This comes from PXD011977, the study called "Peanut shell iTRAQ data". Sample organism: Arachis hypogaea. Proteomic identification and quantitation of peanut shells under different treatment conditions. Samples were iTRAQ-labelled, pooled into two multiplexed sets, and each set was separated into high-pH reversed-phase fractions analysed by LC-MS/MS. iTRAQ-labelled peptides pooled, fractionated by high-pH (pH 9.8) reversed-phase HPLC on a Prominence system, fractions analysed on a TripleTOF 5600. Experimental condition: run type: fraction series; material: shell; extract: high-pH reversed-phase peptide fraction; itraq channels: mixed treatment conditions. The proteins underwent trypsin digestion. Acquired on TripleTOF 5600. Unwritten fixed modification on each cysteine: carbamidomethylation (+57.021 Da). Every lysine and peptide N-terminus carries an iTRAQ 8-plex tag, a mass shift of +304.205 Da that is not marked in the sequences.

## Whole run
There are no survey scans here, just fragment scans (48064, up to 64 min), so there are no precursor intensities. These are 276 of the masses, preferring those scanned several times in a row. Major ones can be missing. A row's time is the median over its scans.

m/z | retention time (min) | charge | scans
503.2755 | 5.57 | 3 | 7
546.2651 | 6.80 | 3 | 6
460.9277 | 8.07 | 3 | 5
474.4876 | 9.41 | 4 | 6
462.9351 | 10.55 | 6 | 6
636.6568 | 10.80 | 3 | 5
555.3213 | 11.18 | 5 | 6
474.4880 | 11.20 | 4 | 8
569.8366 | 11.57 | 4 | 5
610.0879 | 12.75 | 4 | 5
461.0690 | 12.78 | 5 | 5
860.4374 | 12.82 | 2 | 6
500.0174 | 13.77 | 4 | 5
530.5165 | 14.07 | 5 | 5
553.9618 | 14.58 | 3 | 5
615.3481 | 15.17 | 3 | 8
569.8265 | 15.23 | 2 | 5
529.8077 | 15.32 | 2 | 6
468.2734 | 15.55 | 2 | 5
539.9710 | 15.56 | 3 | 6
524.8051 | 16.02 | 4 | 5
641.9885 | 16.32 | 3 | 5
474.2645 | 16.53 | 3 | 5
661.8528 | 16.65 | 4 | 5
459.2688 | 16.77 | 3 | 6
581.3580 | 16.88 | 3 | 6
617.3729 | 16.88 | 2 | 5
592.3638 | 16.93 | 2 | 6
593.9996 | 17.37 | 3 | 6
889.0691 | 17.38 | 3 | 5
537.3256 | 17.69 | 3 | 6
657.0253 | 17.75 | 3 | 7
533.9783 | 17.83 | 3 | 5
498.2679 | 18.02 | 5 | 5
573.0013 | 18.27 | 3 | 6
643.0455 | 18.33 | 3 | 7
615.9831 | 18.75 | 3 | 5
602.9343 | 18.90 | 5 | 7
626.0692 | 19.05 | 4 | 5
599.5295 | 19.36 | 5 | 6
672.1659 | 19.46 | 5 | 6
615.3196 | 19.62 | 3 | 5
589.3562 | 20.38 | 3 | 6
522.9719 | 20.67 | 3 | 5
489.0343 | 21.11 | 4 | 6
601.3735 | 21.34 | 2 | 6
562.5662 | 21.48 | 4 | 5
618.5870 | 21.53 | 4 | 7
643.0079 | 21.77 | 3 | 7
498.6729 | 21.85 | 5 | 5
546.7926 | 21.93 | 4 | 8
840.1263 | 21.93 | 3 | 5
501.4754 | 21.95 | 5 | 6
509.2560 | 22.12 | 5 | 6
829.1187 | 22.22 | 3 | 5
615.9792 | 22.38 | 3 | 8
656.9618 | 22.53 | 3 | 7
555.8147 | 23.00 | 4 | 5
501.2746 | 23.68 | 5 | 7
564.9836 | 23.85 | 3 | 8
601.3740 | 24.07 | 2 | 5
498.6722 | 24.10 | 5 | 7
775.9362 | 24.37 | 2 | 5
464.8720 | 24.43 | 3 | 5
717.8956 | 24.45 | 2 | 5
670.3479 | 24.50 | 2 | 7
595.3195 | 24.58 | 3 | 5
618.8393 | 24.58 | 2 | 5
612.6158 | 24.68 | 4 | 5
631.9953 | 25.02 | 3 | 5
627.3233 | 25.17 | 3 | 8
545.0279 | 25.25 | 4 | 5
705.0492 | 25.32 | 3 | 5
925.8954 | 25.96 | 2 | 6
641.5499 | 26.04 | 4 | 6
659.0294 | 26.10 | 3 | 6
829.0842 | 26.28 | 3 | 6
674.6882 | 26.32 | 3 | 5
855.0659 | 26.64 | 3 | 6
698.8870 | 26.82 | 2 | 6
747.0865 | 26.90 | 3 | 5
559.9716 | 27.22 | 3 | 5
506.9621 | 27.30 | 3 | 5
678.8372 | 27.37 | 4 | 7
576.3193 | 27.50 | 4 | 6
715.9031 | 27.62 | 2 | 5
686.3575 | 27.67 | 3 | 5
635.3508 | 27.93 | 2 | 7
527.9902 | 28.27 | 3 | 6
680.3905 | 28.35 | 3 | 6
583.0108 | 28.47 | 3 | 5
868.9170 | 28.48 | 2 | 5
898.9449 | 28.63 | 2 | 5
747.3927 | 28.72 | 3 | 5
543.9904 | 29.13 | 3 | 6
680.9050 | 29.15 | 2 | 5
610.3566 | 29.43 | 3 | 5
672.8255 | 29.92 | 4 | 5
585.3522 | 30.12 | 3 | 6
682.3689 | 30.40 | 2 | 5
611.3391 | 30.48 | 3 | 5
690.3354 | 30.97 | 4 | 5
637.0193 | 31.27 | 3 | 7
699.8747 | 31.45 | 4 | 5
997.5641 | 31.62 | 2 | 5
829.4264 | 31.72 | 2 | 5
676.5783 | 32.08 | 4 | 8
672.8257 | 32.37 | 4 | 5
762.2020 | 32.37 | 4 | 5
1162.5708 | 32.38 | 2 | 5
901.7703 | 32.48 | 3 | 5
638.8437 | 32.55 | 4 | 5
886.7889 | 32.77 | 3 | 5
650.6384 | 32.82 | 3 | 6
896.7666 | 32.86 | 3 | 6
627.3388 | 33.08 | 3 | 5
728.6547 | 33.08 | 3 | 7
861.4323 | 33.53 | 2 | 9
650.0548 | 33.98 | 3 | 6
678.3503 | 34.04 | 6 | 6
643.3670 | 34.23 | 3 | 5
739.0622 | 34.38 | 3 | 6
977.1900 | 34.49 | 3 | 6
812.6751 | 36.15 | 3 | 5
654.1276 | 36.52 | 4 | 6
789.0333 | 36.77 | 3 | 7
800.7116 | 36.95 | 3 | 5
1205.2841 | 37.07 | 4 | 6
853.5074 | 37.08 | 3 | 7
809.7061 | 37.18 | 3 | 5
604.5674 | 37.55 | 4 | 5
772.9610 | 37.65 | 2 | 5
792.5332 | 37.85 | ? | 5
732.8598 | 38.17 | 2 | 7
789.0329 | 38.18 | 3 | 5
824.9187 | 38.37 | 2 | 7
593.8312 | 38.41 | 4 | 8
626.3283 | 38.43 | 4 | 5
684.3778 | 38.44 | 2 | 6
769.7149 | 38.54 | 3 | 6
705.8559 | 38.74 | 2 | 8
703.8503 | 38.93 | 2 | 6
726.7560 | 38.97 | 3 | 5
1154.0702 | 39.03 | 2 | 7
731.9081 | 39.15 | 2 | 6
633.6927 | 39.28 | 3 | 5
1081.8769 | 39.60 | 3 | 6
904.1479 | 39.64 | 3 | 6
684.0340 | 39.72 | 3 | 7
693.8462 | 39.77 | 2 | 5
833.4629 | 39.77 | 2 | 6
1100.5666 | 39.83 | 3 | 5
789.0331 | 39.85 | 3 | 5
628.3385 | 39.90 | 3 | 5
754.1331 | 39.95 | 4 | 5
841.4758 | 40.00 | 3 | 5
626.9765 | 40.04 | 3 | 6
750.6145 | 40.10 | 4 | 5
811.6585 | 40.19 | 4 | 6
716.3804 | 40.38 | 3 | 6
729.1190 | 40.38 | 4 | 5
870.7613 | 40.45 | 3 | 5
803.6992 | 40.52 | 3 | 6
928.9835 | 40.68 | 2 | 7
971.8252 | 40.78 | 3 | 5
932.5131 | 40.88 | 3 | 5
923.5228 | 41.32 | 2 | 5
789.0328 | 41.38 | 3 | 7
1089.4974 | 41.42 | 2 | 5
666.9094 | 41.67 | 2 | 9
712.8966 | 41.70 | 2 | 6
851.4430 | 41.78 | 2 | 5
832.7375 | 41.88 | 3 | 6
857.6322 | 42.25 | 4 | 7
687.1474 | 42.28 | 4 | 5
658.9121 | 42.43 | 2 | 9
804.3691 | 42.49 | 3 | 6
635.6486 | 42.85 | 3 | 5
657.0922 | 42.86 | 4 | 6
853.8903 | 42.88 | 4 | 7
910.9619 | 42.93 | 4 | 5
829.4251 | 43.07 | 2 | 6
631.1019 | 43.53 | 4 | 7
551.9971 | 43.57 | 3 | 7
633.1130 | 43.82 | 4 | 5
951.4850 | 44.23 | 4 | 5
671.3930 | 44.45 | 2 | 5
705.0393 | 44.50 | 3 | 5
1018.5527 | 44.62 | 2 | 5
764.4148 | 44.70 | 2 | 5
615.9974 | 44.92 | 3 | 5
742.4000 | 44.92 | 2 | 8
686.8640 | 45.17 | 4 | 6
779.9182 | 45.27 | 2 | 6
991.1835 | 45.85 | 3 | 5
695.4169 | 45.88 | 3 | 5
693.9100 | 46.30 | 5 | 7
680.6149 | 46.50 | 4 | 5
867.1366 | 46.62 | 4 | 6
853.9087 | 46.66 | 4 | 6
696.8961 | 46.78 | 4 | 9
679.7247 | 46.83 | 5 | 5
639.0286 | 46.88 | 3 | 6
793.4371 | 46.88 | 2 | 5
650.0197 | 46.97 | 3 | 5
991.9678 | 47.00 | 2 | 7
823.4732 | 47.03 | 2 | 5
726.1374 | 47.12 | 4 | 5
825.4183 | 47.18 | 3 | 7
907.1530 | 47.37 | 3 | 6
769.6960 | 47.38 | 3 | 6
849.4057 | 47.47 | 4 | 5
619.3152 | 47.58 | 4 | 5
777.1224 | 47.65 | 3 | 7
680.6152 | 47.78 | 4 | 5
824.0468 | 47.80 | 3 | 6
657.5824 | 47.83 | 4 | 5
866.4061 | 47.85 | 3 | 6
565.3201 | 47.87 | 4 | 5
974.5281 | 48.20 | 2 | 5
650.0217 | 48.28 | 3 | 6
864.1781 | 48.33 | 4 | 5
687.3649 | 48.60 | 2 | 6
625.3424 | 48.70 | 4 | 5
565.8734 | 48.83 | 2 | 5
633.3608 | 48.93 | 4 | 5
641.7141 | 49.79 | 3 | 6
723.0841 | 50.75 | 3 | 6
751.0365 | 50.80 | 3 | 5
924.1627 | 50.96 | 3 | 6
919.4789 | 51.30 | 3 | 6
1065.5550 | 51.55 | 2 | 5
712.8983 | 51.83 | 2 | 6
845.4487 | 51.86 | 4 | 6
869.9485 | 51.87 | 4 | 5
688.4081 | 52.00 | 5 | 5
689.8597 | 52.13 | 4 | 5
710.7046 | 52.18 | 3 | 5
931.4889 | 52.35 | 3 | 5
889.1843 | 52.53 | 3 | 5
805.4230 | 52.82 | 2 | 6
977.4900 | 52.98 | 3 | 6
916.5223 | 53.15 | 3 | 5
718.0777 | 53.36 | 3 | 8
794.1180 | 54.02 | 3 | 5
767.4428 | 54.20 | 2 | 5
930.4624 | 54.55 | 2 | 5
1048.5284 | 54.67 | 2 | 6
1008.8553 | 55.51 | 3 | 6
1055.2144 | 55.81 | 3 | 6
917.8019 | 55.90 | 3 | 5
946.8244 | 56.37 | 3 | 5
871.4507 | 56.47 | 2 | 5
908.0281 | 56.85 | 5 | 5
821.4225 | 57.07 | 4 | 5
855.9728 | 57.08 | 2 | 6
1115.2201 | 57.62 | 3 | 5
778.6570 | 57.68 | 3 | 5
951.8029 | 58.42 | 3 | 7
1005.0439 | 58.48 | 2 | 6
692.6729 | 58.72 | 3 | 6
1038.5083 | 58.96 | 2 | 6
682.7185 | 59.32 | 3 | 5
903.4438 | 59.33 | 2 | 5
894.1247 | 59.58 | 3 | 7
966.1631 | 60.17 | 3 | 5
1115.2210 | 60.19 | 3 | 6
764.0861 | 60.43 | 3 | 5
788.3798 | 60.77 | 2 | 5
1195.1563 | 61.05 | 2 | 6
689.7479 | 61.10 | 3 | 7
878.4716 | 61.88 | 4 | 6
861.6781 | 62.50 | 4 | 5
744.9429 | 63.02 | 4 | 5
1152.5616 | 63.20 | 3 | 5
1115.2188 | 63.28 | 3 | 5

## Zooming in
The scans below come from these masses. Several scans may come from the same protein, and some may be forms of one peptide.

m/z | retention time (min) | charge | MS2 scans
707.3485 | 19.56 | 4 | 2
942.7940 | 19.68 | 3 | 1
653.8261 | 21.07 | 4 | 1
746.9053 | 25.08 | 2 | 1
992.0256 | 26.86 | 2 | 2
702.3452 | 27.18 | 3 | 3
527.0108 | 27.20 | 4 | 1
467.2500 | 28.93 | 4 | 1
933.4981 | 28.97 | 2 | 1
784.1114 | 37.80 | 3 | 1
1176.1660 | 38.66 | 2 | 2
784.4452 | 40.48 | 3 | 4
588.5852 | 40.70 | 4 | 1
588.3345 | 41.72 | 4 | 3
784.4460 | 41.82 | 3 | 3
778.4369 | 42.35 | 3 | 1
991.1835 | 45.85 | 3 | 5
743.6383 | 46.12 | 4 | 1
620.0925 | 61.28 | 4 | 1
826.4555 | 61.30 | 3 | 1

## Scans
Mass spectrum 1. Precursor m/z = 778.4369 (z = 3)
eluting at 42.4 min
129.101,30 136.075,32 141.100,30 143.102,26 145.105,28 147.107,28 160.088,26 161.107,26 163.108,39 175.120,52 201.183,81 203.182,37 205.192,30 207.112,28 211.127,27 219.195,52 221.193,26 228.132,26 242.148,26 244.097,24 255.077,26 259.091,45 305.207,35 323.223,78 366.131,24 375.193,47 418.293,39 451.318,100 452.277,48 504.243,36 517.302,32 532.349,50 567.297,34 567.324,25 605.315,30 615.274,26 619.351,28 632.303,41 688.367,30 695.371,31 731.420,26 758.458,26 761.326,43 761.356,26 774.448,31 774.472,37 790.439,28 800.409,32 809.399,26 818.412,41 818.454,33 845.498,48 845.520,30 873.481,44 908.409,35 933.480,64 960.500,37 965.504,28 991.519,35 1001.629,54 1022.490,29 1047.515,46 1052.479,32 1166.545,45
Identified fragments: -
Best candidate: unidentified

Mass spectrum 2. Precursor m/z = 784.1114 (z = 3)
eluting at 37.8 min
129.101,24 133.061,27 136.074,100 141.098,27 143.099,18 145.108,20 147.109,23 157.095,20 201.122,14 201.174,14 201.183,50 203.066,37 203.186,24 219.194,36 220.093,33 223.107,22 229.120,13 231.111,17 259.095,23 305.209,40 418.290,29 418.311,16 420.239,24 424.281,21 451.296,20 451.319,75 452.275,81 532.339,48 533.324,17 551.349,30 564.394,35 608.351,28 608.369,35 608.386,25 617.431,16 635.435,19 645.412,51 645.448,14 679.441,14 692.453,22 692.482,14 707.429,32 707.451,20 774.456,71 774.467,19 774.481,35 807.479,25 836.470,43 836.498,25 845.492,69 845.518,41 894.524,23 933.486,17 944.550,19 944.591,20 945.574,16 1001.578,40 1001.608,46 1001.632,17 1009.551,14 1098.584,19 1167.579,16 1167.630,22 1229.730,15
Identified fragments:
* 451.319 = y1 +K
* 564.394 = y2 +I
* 635.435 = y3 +A
* 692.453 = y4 +G
* 418.290 = b1 +L
* 532.339 = b2 +N
* 645.412 = b3 +L
* 774.467 = b4 +E
* 845.492 = b5 +A
* 944.591 = b6 +V
* 1001.608 = b7 +G
* 617.431 = a3
* 305.209 = cleaved tag
Best candidate: LNLEAVGVELDSNGAIK
Confidence: very high
Source protein: Glutathione reductase (Ahy_A05g021745, A0A445CYF4)

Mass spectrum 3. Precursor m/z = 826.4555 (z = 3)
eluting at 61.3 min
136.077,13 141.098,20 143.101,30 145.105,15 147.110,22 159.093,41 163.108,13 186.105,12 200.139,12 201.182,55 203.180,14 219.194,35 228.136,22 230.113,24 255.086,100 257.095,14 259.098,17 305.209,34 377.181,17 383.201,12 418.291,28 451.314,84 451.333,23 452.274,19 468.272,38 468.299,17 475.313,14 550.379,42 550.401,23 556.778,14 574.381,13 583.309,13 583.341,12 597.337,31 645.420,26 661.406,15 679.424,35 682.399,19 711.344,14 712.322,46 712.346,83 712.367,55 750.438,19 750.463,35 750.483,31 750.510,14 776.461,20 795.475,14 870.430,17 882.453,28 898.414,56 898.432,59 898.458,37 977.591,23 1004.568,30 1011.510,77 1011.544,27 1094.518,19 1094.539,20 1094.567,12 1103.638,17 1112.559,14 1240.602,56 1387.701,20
Identified fragments:
* 451.314 = y1 +K
* 550.379 = y2 +V
* 679.424 = y3 +E
* 750.463 = y4 +A
* 977.591 = y6 +NL
* 468.272 = b1 +Y
* 712.346 = b3 +ED
* 898.432 = b4 +W
* 1011.510 = b5 +I
* 1112.559 = b6 +T
* 1240.602 = b7 +Q
* 1387.701 = b8 +F
* 661.406 = y3-H2O
* 1094.539 = b6-H2O
* 870.430 = a4
* 377.181 = internal TQF
* 136.077 = Y immonium
* 159.093 = W immonium
Best candidate: YEDWITQFLNLAEVK
Confidence: very high
Source protein: Carboxypeptidase (Ahy_B04g070834, A0A444ZJ69)

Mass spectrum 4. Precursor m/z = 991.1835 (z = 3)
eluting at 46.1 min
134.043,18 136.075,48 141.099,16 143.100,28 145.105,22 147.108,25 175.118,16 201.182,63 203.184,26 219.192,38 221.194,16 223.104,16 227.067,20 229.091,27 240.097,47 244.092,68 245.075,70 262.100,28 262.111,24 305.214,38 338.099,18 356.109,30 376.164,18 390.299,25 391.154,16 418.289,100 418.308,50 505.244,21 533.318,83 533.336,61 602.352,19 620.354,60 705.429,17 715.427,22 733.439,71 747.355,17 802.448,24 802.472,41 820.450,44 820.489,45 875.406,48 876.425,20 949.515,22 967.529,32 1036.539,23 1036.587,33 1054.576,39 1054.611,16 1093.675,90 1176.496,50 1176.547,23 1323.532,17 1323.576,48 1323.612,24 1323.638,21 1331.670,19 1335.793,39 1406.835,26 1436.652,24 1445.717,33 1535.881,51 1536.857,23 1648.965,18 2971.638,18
Identified fragments:
* 175.118 = y1 +R
* 505.244 = y4 +SWG
* 747.355 = y6 +NQ
* 875.406 = y7 +Q
* 1176.496 = y10 +GED
* 1323.576 = y11 +F
* 1436.652 = y12 +L
* 418.289 = b1 +I
* 1093.675 = b4 +KQD
* 1335.793 = b6 +IE
* 1406.835 = b7 +A
* 1535.881 = b8 +E
* 1648.965 = b9 +L
* 390.299 = a1
Best candidate: IKQDIEAELFGEDQNQSWGR
Confidence: very high
Source protein: MI domain-containing protein (Ahy_A01g001384, A0A445EN38)

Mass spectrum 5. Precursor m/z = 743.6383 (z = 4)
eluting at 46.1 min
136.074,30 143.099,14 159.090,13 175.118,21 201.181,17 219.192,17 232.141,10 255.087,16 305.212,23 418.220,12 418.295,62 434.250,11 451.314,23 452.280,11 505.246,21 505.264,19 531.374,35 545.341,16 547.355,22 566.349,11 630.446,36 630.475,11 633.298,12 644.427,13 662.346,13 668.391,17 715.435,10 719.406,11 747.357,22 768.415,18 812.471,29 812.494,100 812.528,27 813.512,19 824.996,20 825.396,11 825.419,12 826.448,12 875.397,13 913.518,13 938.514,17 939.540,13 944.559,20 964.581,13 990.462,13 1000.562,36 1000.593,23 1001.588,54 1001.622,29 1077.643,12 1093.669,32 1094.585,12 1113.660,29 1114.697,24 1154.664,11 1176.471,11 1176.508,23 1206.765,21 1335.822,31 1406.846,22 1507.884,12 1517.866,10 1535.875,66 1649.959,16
The same neutral mass as scan 4, at another charge and at about the same time. Shared peaks include that scan's b6, b7, b8, y1, y4, y6, y7 and y10.
Identified fragments:
* 175.118 = y1 +R
* 232.141 = y2 +G
* 418.220 = y3 +W
* 505.246 = y4 +S
* 633.298 = y5 +Q
* 747.357 = y6 +N
* 875.397 = y7 +Q
* 1176.508 = y10 +GED
* 418.295 = b1 +I
* 1093.669 = b4 +KQD
* 547.355 = b4^2
* 1206.765 = b5 +I
* 1335.822 = b6 +E
* 1406.846 = b7 +A
* 1535.875 = b8 +E
* 824.996 = b9^2 +L
* 1517.866 = b8-H2O
* 1507.884 = a8
* 159.090 = W immonium
* 305.212 = cleaved tag
Best candidate: IKQDIEAELFGEDQNQSWGR
Confidence: very high
Source protein: MI domain-containing protein (Ahy_A01g001384, A0A445EN38)

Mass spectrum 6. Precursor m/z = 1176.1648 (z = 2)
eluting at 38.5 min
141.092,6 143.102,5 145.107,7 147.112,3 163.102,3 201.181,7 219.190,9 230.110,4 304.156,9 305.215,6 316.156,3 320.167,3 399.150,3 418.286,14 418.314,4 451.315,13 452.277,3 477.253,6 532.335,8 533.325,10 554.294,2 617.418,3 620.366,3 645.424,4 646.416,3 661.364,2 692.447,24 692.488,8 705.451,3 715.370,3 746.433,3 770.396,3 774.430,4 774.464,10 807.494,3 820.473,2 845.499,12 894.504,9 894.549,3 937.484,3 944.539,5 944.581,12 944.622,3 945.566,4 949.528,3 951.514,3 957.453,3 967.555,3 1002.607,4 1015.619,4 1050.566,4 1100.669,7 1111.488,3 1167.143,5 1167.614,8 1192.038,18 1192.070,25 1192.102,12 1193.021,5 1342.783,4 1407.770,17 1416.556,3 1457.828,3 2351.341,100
Compared with scan 2, the neutral mass is about 1.00 Da heavier. The peaks in common include that scan's b2, b3, b4, b5, b6, y1 and y4.
Identified fragments:
* 451.315 = y1 +K
* 692.447 = y4 +GAI
* 807.494 = y5 +N(deam)
* 894.504 = y6 +S
* 1407.770 = y11
* 532.335 = b2 +LN
* 645.424 = b3 +L
* 774.464 = b4 +E
* 845.499 = b5 +A
* 944.581 = b6 +V
* 1100.669 = b8 +GV
* 1342.783 = b10 +EL
* 1457.828 = b11 +D
* 617.418 = a3
* 1167.143 = parent-H2O^2
Best candidate: LNLEAVGVELDSN(deam)GAIK
Confidence: very high
Source protein: Glutathione reductase (Ahy_A05g021745, A0A445CYF4)

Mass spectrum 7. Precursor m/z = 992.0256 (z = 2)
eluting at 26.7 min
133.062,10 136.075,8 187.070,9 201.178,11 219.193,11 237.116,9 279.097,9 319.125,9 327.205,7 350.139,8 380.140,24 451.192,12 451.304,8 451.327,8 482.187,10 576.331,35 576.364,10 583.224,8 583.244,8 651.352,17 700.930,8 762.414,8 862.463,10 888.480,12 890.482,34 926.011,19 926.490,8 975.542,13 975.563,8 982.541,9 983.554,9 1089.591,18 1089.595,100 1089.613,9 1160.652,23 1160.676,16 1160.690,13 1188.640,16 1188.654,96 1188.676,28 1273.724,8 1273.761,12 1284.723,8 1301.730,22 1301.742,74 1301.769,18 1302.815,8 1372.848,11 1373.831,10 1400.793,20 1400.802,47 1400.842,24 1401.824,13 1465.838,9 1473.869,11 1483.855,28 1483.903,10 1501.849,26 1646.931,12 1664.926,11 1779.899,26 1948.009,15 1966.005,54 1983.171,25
Identified fragments: -
Best candidate: not identified

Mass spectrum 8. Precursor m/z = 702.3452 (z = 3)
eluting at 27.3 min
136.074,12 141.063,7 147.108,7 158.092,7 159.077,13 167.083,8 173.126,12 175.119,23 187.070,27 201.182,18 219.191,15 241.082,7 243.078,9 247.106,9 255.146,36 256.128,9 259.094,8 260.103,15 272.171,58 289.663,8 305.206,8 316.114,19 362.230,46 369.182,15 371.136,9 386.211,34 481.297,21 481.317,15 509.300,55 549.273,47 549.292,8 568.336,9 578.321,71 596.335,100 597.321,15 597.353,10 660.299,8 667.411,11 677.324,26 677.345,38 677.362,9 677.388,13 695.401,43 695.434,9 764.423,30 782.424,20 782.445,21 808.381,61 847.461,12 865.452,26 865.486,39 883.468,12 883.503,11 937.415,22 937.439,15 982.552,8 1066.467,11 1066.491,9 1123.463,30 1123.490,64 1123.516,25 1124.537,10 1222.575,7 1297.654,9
Identified fragments:
* 175.119 = y1 +R
* 272.171 = y2 +P
* 386.211 = y3 +N
* 549.273 = y4 +Y
* 677.345 = y5 +Q
* 808.381 = y6 +M
* 937.415 = y7 +E
* 1066.467 = y8 +E
* 1123.490 = y9 +G
* 1222.575 = y10 +V
* 362.230 = b1 +G
* 509.300 = b2 +F
* 596.335 = b3 +S
* 695.401 = b4 +V
* 782.445 = b5 +S
* 883.468 = b6 +T
* 982.552 = b7 +V
* 1297.654 = b10 +GEE
* 158.092 = y1-NH3
* 255.146 = y2-NH3
* 369.182 = y3-NH3
* 660.299 = y5-NH3
* 578.321 = b3-H2O
* 677.388 = b4-H2O
* 764.423 = b5-H2O
* 865.486 = b6-H2O
* 568.336 = a3
* 667.411 = a4
* 159.077 = internal GE-CO
* 187.070 = internal GE
* 241.082 = internal EE-H2O
* 259.094 = internal EE
* 316.114 = internal GEE
* 136.074 = Y immonium
Best candidate: GFSVSTVGEEMQYNPR
Confidence: very high
Source protein: persulfide dioxygenase (Ahy_A07g037014, A0A445CHM7)

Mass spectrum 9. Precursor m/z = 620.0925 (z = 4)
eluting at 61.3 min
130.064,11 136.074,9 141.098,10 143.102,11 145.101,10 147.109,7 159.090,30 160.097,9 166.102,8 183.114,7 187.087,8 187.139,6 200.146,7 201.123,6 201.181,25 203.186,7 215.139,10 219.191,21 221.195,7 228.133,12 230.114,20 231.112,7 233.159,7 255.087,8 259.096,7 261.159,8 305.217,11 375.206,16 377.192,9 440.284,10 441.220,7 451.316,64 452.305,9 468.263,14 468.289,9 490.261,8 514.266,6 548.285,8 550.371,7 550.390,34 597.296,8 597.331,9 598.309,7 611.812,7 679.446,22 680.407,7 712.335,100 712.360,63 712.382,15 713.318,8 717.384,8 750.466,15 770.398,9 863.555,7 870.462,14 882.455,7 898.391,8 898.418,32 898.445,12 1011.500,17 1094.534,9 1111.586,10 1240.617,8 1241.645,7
The same neutral mass as scan 3, in a different charge state and at about the same time. Recurring here: that scan's b3, b4, b5, b7, y1, y2 and y4.
Identified fragments:
* 451.316 = y1 +K
* 550.390 = y2 +V
* 750.466 = y4 +AE
* 863.555 = y5 +L
* 712.335 = b3 +YED
* 898.418 = b4 +W
* 1011.500 = b5 +I
* 1240.617 = b7 +TQ
* 1094.534 = b6-H2O
* 440.284 = a1
* 490.261 = internal ITQF
* 136.074 = Y immonium
* 159.090 = W immonium
Best candidate: YEDWITQFLNLAEVK
Confidence: very high
Source protein: Carboxypeptidase (Ahy_B04g070834, A0A444ZJ69)

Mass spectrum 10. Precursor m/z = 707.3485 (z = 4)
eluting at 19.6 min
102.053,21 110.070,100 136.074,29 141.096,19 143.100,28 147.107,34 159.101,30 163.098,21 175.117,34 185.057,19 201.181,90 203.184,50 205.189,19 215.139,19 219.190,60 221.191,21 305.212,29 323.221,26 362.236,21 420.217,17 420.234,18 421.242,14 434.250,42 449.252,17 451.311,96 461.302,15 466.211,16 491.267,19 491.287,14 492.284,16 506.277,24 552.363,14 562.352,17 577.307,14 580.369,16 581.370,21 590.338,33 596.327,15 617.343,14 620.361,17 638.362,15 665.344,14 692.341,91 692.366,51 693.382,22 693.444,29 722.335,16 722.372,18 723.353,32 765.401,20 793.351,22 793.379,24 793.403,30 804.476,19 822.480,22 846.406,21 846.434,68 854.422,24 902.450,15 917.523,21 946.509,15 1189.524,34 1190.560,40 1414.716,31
Identified fragments:
* 451.311 = y1 +K
* 580.369 = y2 +E
* 693.444 = y3 +L
* 822.480 = y4 +E
* 362.236 = b1 +G
* 692.341 = b5
* 846.434 = b7 +PG
* 562.352 = y2-H2O
* 804.476 = y4-H2O
* 305.212 = cleaved tag
Best candidate: GSGADPGVSEGLDDDDNVELEK
Confidence: high
Source protein: Uncharacterized protein (Ahy_B05g074173, A0A444YY36)

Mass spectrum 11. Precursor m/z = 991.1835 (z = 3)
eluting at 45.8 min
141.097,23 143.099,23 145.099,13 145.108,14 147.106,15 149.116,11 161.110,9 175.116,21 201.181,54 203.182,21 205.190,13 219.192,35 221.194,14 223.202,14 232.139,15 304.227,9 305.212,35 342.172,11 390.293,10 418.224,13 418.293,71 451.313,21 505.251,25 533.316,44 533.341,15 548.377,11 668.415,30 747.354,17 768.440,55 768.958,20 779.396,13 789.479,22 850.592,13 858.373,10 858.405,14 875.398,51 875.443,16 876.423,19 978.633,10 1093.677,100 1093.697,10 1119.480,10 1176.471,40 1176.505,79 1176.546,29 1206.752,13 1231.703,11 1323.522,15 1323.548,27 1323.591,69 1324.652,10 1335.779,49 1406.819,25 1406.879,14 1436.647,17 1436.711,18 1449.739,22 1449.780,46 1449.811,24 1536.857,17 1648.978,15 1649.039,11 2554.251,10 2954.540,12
The same precursor as scan 4 and at about the same time. The peaks in common include scan 4's b9, y1, y4, y6, y7, y10, y11 and y12.
Identified fragments:
* 175.116 = y1 +R
* 232.139 = y2 +G
* 418.224 = y3 +W
* 505.251 = y4 +S
* 747.354 = y6 +NQ
* 875.398 = y7 +Q
* 1119.480 = y9 +ED
* 1176.505 = y10 +G
* 1323.591 = y11 +F
* 1436.647 = y12 +L
* 2554.251 = y19
* 418.293 = b1 +I
* 850.592 = b2 +K
* 978.633 = b3 +Q
* 1093.677 = b4 +D
* 1206.752 = b5 +I
* 1335.779 = b6 +E
* 668.415 = b6^2
* 1406.819 = b7 +A
* 768.440 = b8^2 +E
* 1648.978 = b9 +L
* 858.373 = y7-NH3
* 390.293 = a1
* 305.212 = cleaved tag
Best candidate: IKQDIEAELFGEDQNQSWGR
Confidence: very high
Source protein: MI domain-containing protein (Ahy_A01g001384, A0A445EN38)

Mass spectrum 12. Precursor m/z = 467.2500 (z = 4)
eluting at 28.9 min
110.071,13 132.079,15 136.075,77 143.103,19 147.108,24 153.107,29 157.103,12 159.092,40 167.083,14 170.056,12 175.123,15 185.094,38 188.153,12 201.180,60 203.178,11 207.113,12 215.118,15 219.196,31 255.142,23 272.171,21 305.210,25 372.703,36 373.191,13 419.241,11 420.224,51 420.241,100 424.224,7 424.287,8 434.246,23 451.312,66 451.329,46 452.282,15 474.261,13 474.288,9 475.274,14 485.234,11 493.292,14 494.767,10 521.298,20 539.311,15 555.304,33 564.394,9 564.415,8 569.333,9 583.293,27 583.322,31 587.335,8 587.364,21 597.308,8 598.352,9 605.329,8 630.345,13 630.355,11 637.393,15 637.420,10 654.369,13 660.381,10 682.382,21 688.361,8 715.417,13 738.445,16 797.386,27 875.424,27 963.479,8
Identified fragments:
* 451.312 = y1 +K
* 637.393 = y2 +W
* 738.445 = y3 +T
* 420.241 = b1 +D
* 583.293 = b2 +Y
* 682.382 = b3 +V
* 797.386 = b4 +D
* 434.246 = y4-H2O^2
* 963.479 = b6-H2O
* 555.304 = a2
* 654.369 = a3
* 136.075 = Y immonium
* 159.092 = W immonium
* 305.210 = cleaved tag
Best candidate: DYVDPSFTWK
Confidence: very high
Source protein: RmlD-like substrate binding domain-containing protein (Ahy_B05g079164, A0A444Z945)

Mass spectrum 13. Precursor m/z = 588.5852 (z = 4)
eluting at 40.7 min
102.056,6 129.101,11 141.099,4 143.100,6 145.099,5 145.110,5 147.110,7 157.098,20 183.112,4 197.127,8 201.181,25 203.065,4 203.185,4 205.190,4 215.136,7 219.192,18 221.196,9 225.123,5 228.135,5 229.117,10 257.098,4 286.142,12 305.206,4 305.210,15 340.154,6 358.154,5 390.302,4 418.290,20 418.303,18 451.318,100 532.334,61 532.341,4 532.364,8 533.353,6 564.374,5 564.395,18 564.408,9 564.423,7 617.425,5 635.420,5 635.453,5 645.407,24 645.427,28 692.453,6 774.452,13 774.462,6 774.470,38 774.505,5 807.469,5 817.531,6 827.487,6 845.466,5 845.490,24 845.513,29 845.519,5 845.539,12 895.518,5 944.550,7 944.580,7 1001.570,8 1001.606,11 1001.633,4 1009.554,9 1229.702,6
Same neutral mass as scan 6, at another charge, but 2 min later. Recurring here: that scan's b2, b3, b4, b5, b6, y1 and y4.
Identified fragments:
* 451.318 = y1 +K
* 564.408 = y2 +I
* 692.453 = y4 +GA
* 1009.554 = y7 +DSN(deam)
* 418.290 = b1 +L
* 532.341 = b2 +N
* 645.427 = b3 +L
* 774.470 = b4 +E
* 845.513 = b5 +A
* 944.580 = b6 +V
* 1001.606 = b7 +G
* 1229.702 = b9 +VE
* 827.487 = b5-H2O
* 390.302 = a1
* 617.425 = a3
* 228.135 = internal AVG
* 286.142 = internal GVE
* 102.056 = E immonium
Best candidate: LNLEAVGVELDSN(deam)GAIK
Confidence: high
Source protein: Glutathione reductase (Ahy_A05g021745, A0A445CYF4)

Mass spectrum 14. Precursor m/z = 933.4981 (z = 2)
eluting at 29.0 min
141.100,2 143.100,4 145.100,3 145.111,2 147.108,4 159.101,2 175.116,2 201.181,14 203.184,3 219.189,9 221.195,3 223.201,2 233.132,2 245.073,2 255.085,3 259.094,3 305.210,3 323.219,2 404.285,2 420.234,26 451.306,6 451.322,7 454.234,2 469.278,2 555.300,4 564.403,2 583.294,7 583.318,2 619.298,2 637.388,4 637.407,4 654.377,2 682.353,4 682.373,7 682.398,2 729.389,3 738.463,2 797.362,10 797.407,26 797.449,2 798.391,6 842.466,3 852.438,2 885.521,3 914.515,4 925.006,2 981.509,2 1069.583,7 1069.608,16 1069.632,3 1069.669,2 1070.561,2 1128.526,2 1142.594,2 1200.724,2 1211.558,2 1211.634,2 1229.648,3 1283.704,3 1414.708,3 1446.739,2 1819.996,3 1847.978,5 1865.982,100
Same neutral mass as scan 12, in a different charge state and at about the same time. The peaks in common include that scan's b1, b2, b3, y1 and y2.
Identified fragments:
* 451.322 = y1 +K
* 637.388 = y2 +W
* 738.463 = y3 +T
* 885.521 = y4 +F
* 1069.608 = y6 +PS
* 1283.704 = y8 +VD
* 1446.739 = y9 +Y
* 420.234 = b1 +D
* 583.294 = b2 +Y
* 682.373 = b3 +V
* 797.407 = b4 +D
* 555.300 = a2
* 654.377 = a3
* 925.006 = parent-NH3^2
Best candidate: DYVDPSFTWK
Confidence: very high
Source protein: RmlD-like substrate binding domain-containing protein (Ahy_B05g079164, A0A444Z945)

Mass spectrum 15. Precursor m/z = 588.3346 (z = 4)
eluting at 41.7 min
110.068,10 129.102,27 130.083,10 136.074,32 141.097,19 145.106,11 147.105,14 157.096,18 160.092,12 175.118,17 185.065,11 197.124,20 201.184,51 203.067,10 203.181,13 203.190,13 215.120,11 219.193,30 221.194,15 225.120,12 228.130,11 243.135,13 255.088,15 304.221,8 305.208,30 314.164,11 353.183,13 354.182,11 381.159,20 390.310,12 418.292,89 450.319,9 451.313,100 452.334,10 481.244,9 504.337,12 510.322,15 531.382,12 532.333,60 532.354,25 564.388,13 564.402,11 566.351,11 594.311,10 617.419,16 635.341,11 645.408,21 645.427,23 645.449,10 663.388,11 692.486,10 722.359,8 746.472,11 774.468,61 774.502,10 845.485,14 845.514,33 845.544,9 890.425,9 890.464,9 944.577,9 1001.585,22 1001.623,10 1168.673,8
Same neutral mass as scan 2, in a different charge state, but 4 min later. The peaks in common include scan 2's b1, b2, b3, b4, b6, b7, y1 and y2.
Identified fragments:
* 451.313 = y1 +K
* 564.402 = y2 +I
* 418.292 = b1 +L
* 532.333 = b2 +N
* 645.427 = b3 +L
* 774.468 = b4 +E
* 845.514 = b5 +A
* 944.577 = b6 +V
* 1001.585 = b7 +G
* 504.337 = a2
* 617.419 = a3
* 746.472 = a4
Best candidate: LNLEAVGVELDSNGAIK
Confidence: high
Source protein: Glutathione reductase (Ahy_A05g021745, A0A445CYF4)

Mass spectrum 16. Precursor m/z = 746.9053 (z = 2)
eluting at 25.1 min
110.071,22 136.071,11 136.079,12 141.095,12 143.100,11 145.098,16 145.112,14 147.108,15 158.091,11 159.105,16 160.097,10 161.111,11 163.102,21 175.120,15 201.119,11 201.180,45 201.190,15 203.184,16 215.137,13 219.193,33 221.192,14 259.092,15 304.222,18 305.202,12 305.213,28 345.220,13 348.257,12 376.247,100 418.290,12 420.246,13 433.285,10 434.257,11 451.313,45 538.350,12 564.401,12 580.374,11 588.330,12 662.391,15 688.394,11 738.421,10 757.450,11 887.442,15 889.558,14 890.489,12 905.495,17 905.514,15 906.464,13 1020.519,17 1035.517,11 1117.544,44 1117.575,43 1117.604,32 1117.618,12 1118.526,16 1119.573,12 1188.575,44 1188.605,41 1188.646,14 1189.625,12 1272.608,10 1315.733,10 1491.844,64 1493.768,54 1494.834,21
Identified fragments:
* 175.120 = y1 +R
* 345.220 = y3 +IG
* 905.495 = y8
* 1020.519 = y9 +N(deam)
* 1117.575 = y10 +P
* 376.247 = b1 +A
* 588.330 = b3 +PN(deam)
* 906.464 = b6 +NFG
* 1035.517 = b7 +E
* 158.091 = y1-NH3
* 348.257 = a1
* 305.213 = cleaved tag
Best candidate: APN(deam)NFGEIIGR
Confidence: very high
Source protein: MI domain-containing protein (Ahy_A01g001384, A0A445EN38)

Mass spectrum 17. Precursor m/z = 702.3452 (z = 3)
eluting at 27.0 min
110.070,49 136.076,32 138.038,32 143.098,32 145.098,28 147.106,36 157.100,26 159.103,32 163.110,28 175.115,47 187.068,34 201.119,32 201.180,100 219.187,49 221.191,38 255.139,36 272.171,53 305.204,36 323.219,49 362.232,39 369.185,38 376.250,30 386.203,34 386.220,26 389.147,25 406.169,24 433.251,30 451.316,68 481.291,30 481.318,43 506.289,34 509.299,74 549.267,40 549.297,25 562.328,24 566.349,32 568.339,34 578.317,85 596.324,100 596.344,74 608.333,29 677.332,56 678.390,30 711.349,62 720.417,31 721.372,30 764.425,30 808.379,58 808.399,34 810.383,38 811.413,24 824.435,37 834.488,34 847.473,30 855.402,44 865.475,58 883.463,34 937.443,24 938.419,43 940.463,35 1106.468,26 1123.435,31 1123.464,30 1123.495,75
The same precursor as scan 8 and at about the same time. The peaks in common include that scan's b2, b3, y2, y3, y4, y5, y6 and y9.
Identified fragments:
* 272.171 = y2 +PR
* 386.220 = y3 +N
* 549.267 = y4 +Y
* 677.332 = y5 +Q
* 808.379 = y6 +M
* 1123.495 = y9 +GEE
* 362.232 = b1 +G
* 509.299 = b2 +F
* 596.344 = b3 +S
* 369.185 = y3-NH3
* 1106.468 = y9-NH3
* 578.317 = b3-H2O
* 764.425 = b5-H2O
* 865.475 = b6-H2O
* 568.339 = a3
* 389.147 = internal EMQ
* 406.169 = internal QYN
* 136.076 = Y immonium
Best candidate: GFSVSTVGEEMQYNPR
Confidence: high
Source protein: persulfide dioxygenase (Ahy_A07g037014, A0A445CHM7)

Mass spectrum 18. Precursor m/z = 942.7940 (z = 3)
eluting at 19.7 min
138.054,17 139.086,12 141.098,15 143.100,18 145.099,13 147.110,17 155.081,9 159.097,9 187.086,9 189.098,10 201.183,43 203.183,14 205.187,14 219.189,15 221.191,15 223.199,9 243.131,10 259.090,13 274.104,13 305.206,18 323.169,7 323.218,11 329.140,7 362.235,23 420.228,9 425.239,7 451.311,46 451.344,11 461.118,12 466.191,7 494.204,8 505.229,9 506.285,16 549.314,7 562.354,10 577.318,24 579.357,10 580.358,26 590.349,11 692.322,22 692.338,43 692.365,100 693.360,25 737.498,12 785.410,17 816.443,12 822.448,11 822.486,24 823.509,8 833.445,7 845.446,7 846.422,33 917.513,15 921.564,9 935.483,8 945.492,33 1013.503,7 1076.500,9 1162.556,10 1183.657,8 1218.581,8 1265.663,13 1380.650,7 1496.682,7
The same neutral mass as scan 10, in a different charge state and at about the same time. Shared peaks include that scan's b1, b7, y1, y2 and y4.
Identified fragments:
* 451.311 = y1 +K
* 580.358 = y2 +E
* 822.486 = y4 +EL
* 921.564 = y5 +V
* 1265.663 = y8 +DDN
* 362.235 = b1 +G
* 506.285 = b3 +SG
* 577.318 = b4 +A
* 692.365 = b5 +D
* 846.422 = b7 +PG
* 945.492 = b8 +V
* 1218.581 = b11 +SEG
* 562.354 = y2-H2O
* 274.104 = internal SEG
Best candidate: GSGADPGVSEGLDDDDNVELEK
Confidence: very high
Source protein: Uncharacterized protein (Ahy_B05g074173, A0A444YY36)

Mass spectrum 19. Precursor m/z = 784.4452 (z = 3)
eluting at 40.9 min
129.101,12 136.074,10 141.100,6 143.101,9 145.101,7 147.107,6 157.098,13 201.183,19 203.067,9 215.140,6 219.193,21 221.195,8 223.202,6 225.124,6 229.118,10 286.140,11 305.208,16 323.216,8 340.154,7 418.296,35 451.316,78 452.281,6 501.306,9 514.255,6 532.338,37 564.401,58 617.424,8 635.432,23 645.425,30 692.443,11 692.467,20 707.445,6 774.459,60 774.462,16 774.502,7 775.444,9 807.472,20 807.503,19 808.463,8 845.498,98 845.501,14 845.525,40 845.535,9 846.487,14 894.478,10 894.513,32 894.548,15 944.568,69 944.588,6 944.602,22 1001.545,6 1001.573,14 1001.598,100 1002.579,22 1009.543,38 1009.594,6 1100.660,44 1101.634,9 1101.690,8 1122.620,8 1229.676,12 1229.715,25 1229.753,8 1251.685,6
Same neutral mass as scan 6, in a different charge state, but 2 min later. The peaks in common include scan 6's b3, b4, b5, b6, b8, y1, y5 and y6.
Identified fragments:
* 451.316 = y1 +K
* 564.401 = y2 +I
* 635.432 = y3 +A
* 692.467 = y4 +G
* 807.503 = y5 +N(deam)
* 894.513 = y6 +S
* 1009.543 = y7 +D
* 1122.620 = y8 +L
* 1251.685 = y9 +E
* 418.296 = b1 +L
* 532.338 = b2 +N
* 645.425 = b3 +L
* 774.462 = b4 +E
* 845.501 = b5 +A
* 944.568 = b6 +V
* 1001.598 = b7 +G
* 1100.660 = b8 +V
* 1229.715 = b9 +E
* 617.424 = a3
* 129.101 = internal VG-CO
* 157.098 = internal VG
* 203.067 = internal DS
* 229.118 = internal VE
* 286.140 = internal GVE
Best candidate: LNLEAVGVELDSN(deam)GAIK
Confidence: very high
Source protein: Glutathione reductase (Ahy_A05g021745, A0A445CYF4)

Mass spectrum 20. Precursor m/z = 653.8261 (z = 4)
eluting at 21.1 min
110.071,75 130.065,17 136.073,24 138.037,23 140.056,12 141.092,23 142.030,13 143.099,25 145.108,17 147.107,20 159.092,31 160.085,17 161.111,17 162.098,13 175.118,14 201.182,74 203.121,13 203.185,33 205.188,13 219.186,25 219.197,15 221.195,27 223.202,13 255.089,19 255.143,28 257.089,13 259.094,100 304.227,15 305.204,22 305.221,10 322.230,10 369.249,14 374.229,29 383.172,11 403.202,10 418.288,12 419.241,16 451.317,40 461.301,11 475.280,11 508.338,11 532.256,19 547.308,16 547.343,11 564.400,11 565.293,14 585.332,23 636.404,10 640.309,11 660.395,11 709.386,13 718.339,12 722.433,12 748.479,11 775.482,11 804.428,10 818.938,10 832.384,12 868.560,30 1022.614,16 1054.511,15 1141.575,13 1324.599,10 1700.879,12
Identified fragments:
* 175.118 = y1 +R
* 532.256 = y4 +EMP
* 718.339 = y5 +W
* 832.384 = y6 +N
* 868.560 = b2 +KM
* 1022.614 = b4 +PG
* 585.332 = b5^2 +M(ox)
* 255.143 = y2-NH3
* 159.092 = W immonium
Best candidate: KMPGM(ox)PGIDNDNWEMPR
Confidence: high
Source protein: MI domain-containing protein (Ahy_A01g001384, A0A445EN38)

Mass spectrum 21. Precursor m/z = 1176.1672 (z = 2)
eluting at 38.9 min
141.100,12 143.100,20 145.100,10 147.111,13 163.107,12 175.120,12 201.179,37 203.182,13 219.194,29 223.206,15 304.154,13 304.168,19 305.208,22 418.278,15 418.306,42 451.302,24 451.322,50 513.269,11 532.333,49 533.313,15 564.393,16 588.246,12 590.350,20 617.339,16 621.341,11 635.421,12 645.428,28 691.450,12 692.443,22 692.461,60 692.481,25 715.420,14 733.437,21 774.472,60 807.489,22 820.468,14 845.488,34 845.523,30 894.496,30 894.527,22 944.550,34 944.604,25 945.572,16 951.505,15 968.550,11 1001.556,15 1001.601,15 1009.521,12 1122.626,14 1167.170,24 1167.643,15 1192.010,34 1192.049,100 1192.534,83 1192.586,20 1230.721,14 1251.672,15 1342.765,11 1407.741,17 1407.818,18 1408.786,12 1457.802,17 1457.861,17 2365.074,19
The same precursor as scan 6 and at about the same time. The peaks in common include scan 6's b4, b5, b10, b11, y1, y4, y5 and y11.
Identified fragments:
* 451.322 = y1 +K
* 564.393 = y2 +I
* 692.461 = y4 +GA
* 807.489 = y5 +N(deam)
* 894.527 = y6 +S
* 1122.626 = y8 +LD
* 1251.672 = y9 +E
* 1407.741 = y11 +GV
* 532.333 = b2 +LN
* 645.428 = b3 +L
* 774.472 = b4 +E
* 845.488 = b5 +A
* 1001.601 = b7 +VG
* 1342.765 = b10 +VEL
* 1457.802 = b11 +D
* 617.339 = y9-H2O^2
* 1167.170 = parent-H2O^2
* 1167.643 = parent-NH3^2
Best candidate: LNLEAVGVELDSN(deam)GAIK
Confidence: very high
Source protein: Glutathione reductase (Ahy_A05g021745, A0A445CYF4)

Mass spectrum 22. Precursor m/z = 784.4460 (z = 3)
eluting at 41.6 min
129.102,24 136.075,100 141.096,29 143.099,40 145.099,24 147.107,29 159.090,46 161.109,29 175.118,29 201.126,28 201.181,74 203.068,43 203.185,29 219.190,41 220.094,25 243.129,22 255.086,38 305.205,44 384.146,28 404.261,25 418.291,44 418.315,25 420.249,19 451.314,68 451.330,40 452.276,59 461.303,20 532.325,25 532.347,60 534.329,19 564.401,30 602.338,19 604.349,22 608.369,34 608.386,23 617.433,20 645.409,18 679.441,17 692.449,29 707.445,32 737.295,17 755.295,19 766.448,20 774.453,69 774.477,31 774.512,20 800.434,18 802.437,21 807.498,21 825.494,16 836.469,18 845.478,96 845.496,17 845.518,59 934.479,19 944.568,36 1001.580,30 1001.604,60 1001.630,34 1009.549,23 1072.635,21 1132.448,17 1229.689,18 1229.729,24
Same neutral mass as scan 6, in a different charge state, but 3 min later. Recurring here: that scan's b2, b4, b5, b6, y1, y4 and y5.
Identified fragments:
* 451.314 = y1 +K
* 564.401 = y2 +I
* 692.449 = y4 +GA
* 807.498 = y5 +N(deam)
* 1009.549 = y7 +DS
* 418.291 = b1 +L
* 532.347 = b2 +N
* 774.477 = b4 +LE
* 845.496 = b5 +A
* 944.568 = b6 +V
* 1001.604 = b7 +G
* 1229.689 = b9 +VE
* 617.433 = a3
Best candidate: LNLEAVGVELDSN(deam)GAIK
Confidence: high
Source protein: Glutathione reductase (Ahy_A05g021745, A0A445CYF4)

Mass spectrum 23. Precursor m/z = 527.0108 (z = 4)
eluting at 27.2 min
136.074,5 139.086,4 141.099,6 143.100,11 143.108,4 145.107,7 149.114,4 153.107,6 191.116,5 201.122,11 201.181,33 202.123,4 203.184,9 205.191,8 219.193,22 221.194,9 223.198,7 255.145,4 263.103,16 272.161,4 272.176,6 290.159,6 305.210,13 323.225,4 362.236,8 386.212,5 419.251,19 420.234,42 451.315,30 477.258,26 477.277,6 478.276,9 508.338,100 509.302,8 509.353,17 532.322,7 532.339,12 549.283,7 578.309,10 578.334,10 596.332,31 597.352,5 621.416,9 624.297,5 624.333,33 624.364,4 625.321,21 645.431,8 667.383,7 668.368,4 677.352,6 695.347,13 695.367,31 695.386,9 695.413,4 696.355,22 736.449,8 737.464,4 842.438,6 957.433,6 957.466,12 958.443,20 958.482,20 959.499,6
Same neutral mass as scan 8, in a different charge state and at about the same time. The peaks in common include scan 8's b1, b2, b3, b4, y2, y3, y4 and y5.
Identified fragments:
* 272.176 = y2 +PR
* 386.212 = y3 +N
* 549.283 = y4 +Y
* 677.352 = y5 +Q
* 362.236 = b1 +G
* 509.302 = b2 +F
* 596.332 = b3 +S
* 695.413 = b4 +V
* 255.145 = y2-NH3
* 578.334 = b3-H2O
* 136.074 = Y immonium
Best candidate: GFSVSTVGEEMQYNPR
Confidence: high
Source protein: persulfide dioxygenase (Ahy_A07g037014, A0A445CHM7)

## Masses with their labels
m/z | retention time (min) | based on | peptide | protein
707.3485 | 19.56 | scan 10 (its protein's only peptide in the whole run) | GSGADPGVSEGLDDDDNVELEK | Uncharacterized protein (A0A444YY36) (rests on one peptide)
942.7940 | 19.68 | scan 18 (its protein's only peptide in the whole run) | GSGADPGVSEGLDDDDNVELEK | Uncharacterized protein (A0A444YY36) (rests on one peptide)
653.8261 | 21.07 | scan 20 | KMPGM(ox)PGIDNDNWEMPR | MI domain-containing protein (A0A445EN38)
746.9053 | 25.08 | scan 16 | APN(deam)NFGEIIGR | MI domain-containing protein (A0A445EN38)
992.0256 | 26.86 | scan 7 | unassigned | -
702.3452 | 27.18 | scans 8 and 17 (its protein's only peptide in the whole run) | GFSVSTVGEEMQYNPR | persulfide dioxygenase (A0A445CHM7) (rests on one peptide)
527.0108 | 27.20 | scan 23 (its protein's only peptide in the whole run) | GFSVSTVGEEMQYNPR | persulfide dioxygenase (A0A445CHM7) (rests on one peptide)
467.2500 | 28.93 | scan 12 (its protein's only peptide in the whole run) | DYVDPSFTWK | RmlD-like substrate binding domain-containing protein (A0A444Z945) (rests on one peptide)
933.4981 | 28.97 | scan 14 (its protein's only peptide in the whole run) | DYVDPSFTWK | RmlD-like substrate binding domain-containing protein (A0A444Z945) (rests on one peptide)
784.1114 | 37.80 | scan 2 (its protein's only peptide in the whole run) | LNLEAVGVELDSNGAIK | Glutathione reductase (A0A445CYF4) (rests on one peptide)
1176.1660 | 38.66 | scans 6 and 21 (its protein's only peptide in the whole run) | LNLEAVGVELDSN(deam)GAIK | Glutathione reductase (A0A445CYF4) (rests on one peptide)
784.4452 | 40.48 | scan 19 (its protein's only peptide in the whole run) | LNLEAVGVELDSN(deam)GAIK | Glutathione reductase (A0A445CYF4) (rests on one peptide)
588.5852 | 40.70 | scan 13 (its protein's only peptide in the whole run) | LNLEAVGVELDSN(deam)GAIK | Glutathione reductase (A0A445CYF4) (rests on one peptide)
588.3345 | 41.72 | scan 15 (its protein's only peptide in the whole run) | LNLEAVGVELDSNGAIK | Glutathione reductase (A0A445CYF4) (rests on one peptide)
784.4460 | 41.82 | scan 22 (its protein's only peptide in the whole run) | LNLEAVGVELDSN(deam)GAIK | Glutathione reductase (A0A445CYF4) (rests on one peptide)
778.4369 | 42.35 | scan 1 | unassigned | -
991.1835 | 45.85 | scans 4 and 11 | IKQDIEAELFGEDQNQSWGR | MI domain-containing protein (A0A445EN38)
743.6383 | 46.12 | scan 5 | IKQDIEAELFGEDQNQSWGR | MI domain-containing protein (A0A445EN38)
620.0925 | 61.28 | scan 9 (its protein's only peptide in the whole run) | YEDWITQFLNLAEVK | Carboxypeptidase (A0A444ZJ69) (rests on one peptide)
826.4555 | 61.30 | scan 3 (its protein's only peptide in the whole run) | YEDWITQFLNLAEVK | Carboxypeptidase (A0A444ZJ69) (rests on one peptide)

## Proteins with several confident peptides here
- Scans 4, 5, 11, 16 and 20: 3 peptides of MI domain-containing protein (Ahy_A01g001384, A0A445EN38). These scans cover residues 102-121, 522-538 and 731-741 of its 801 residues.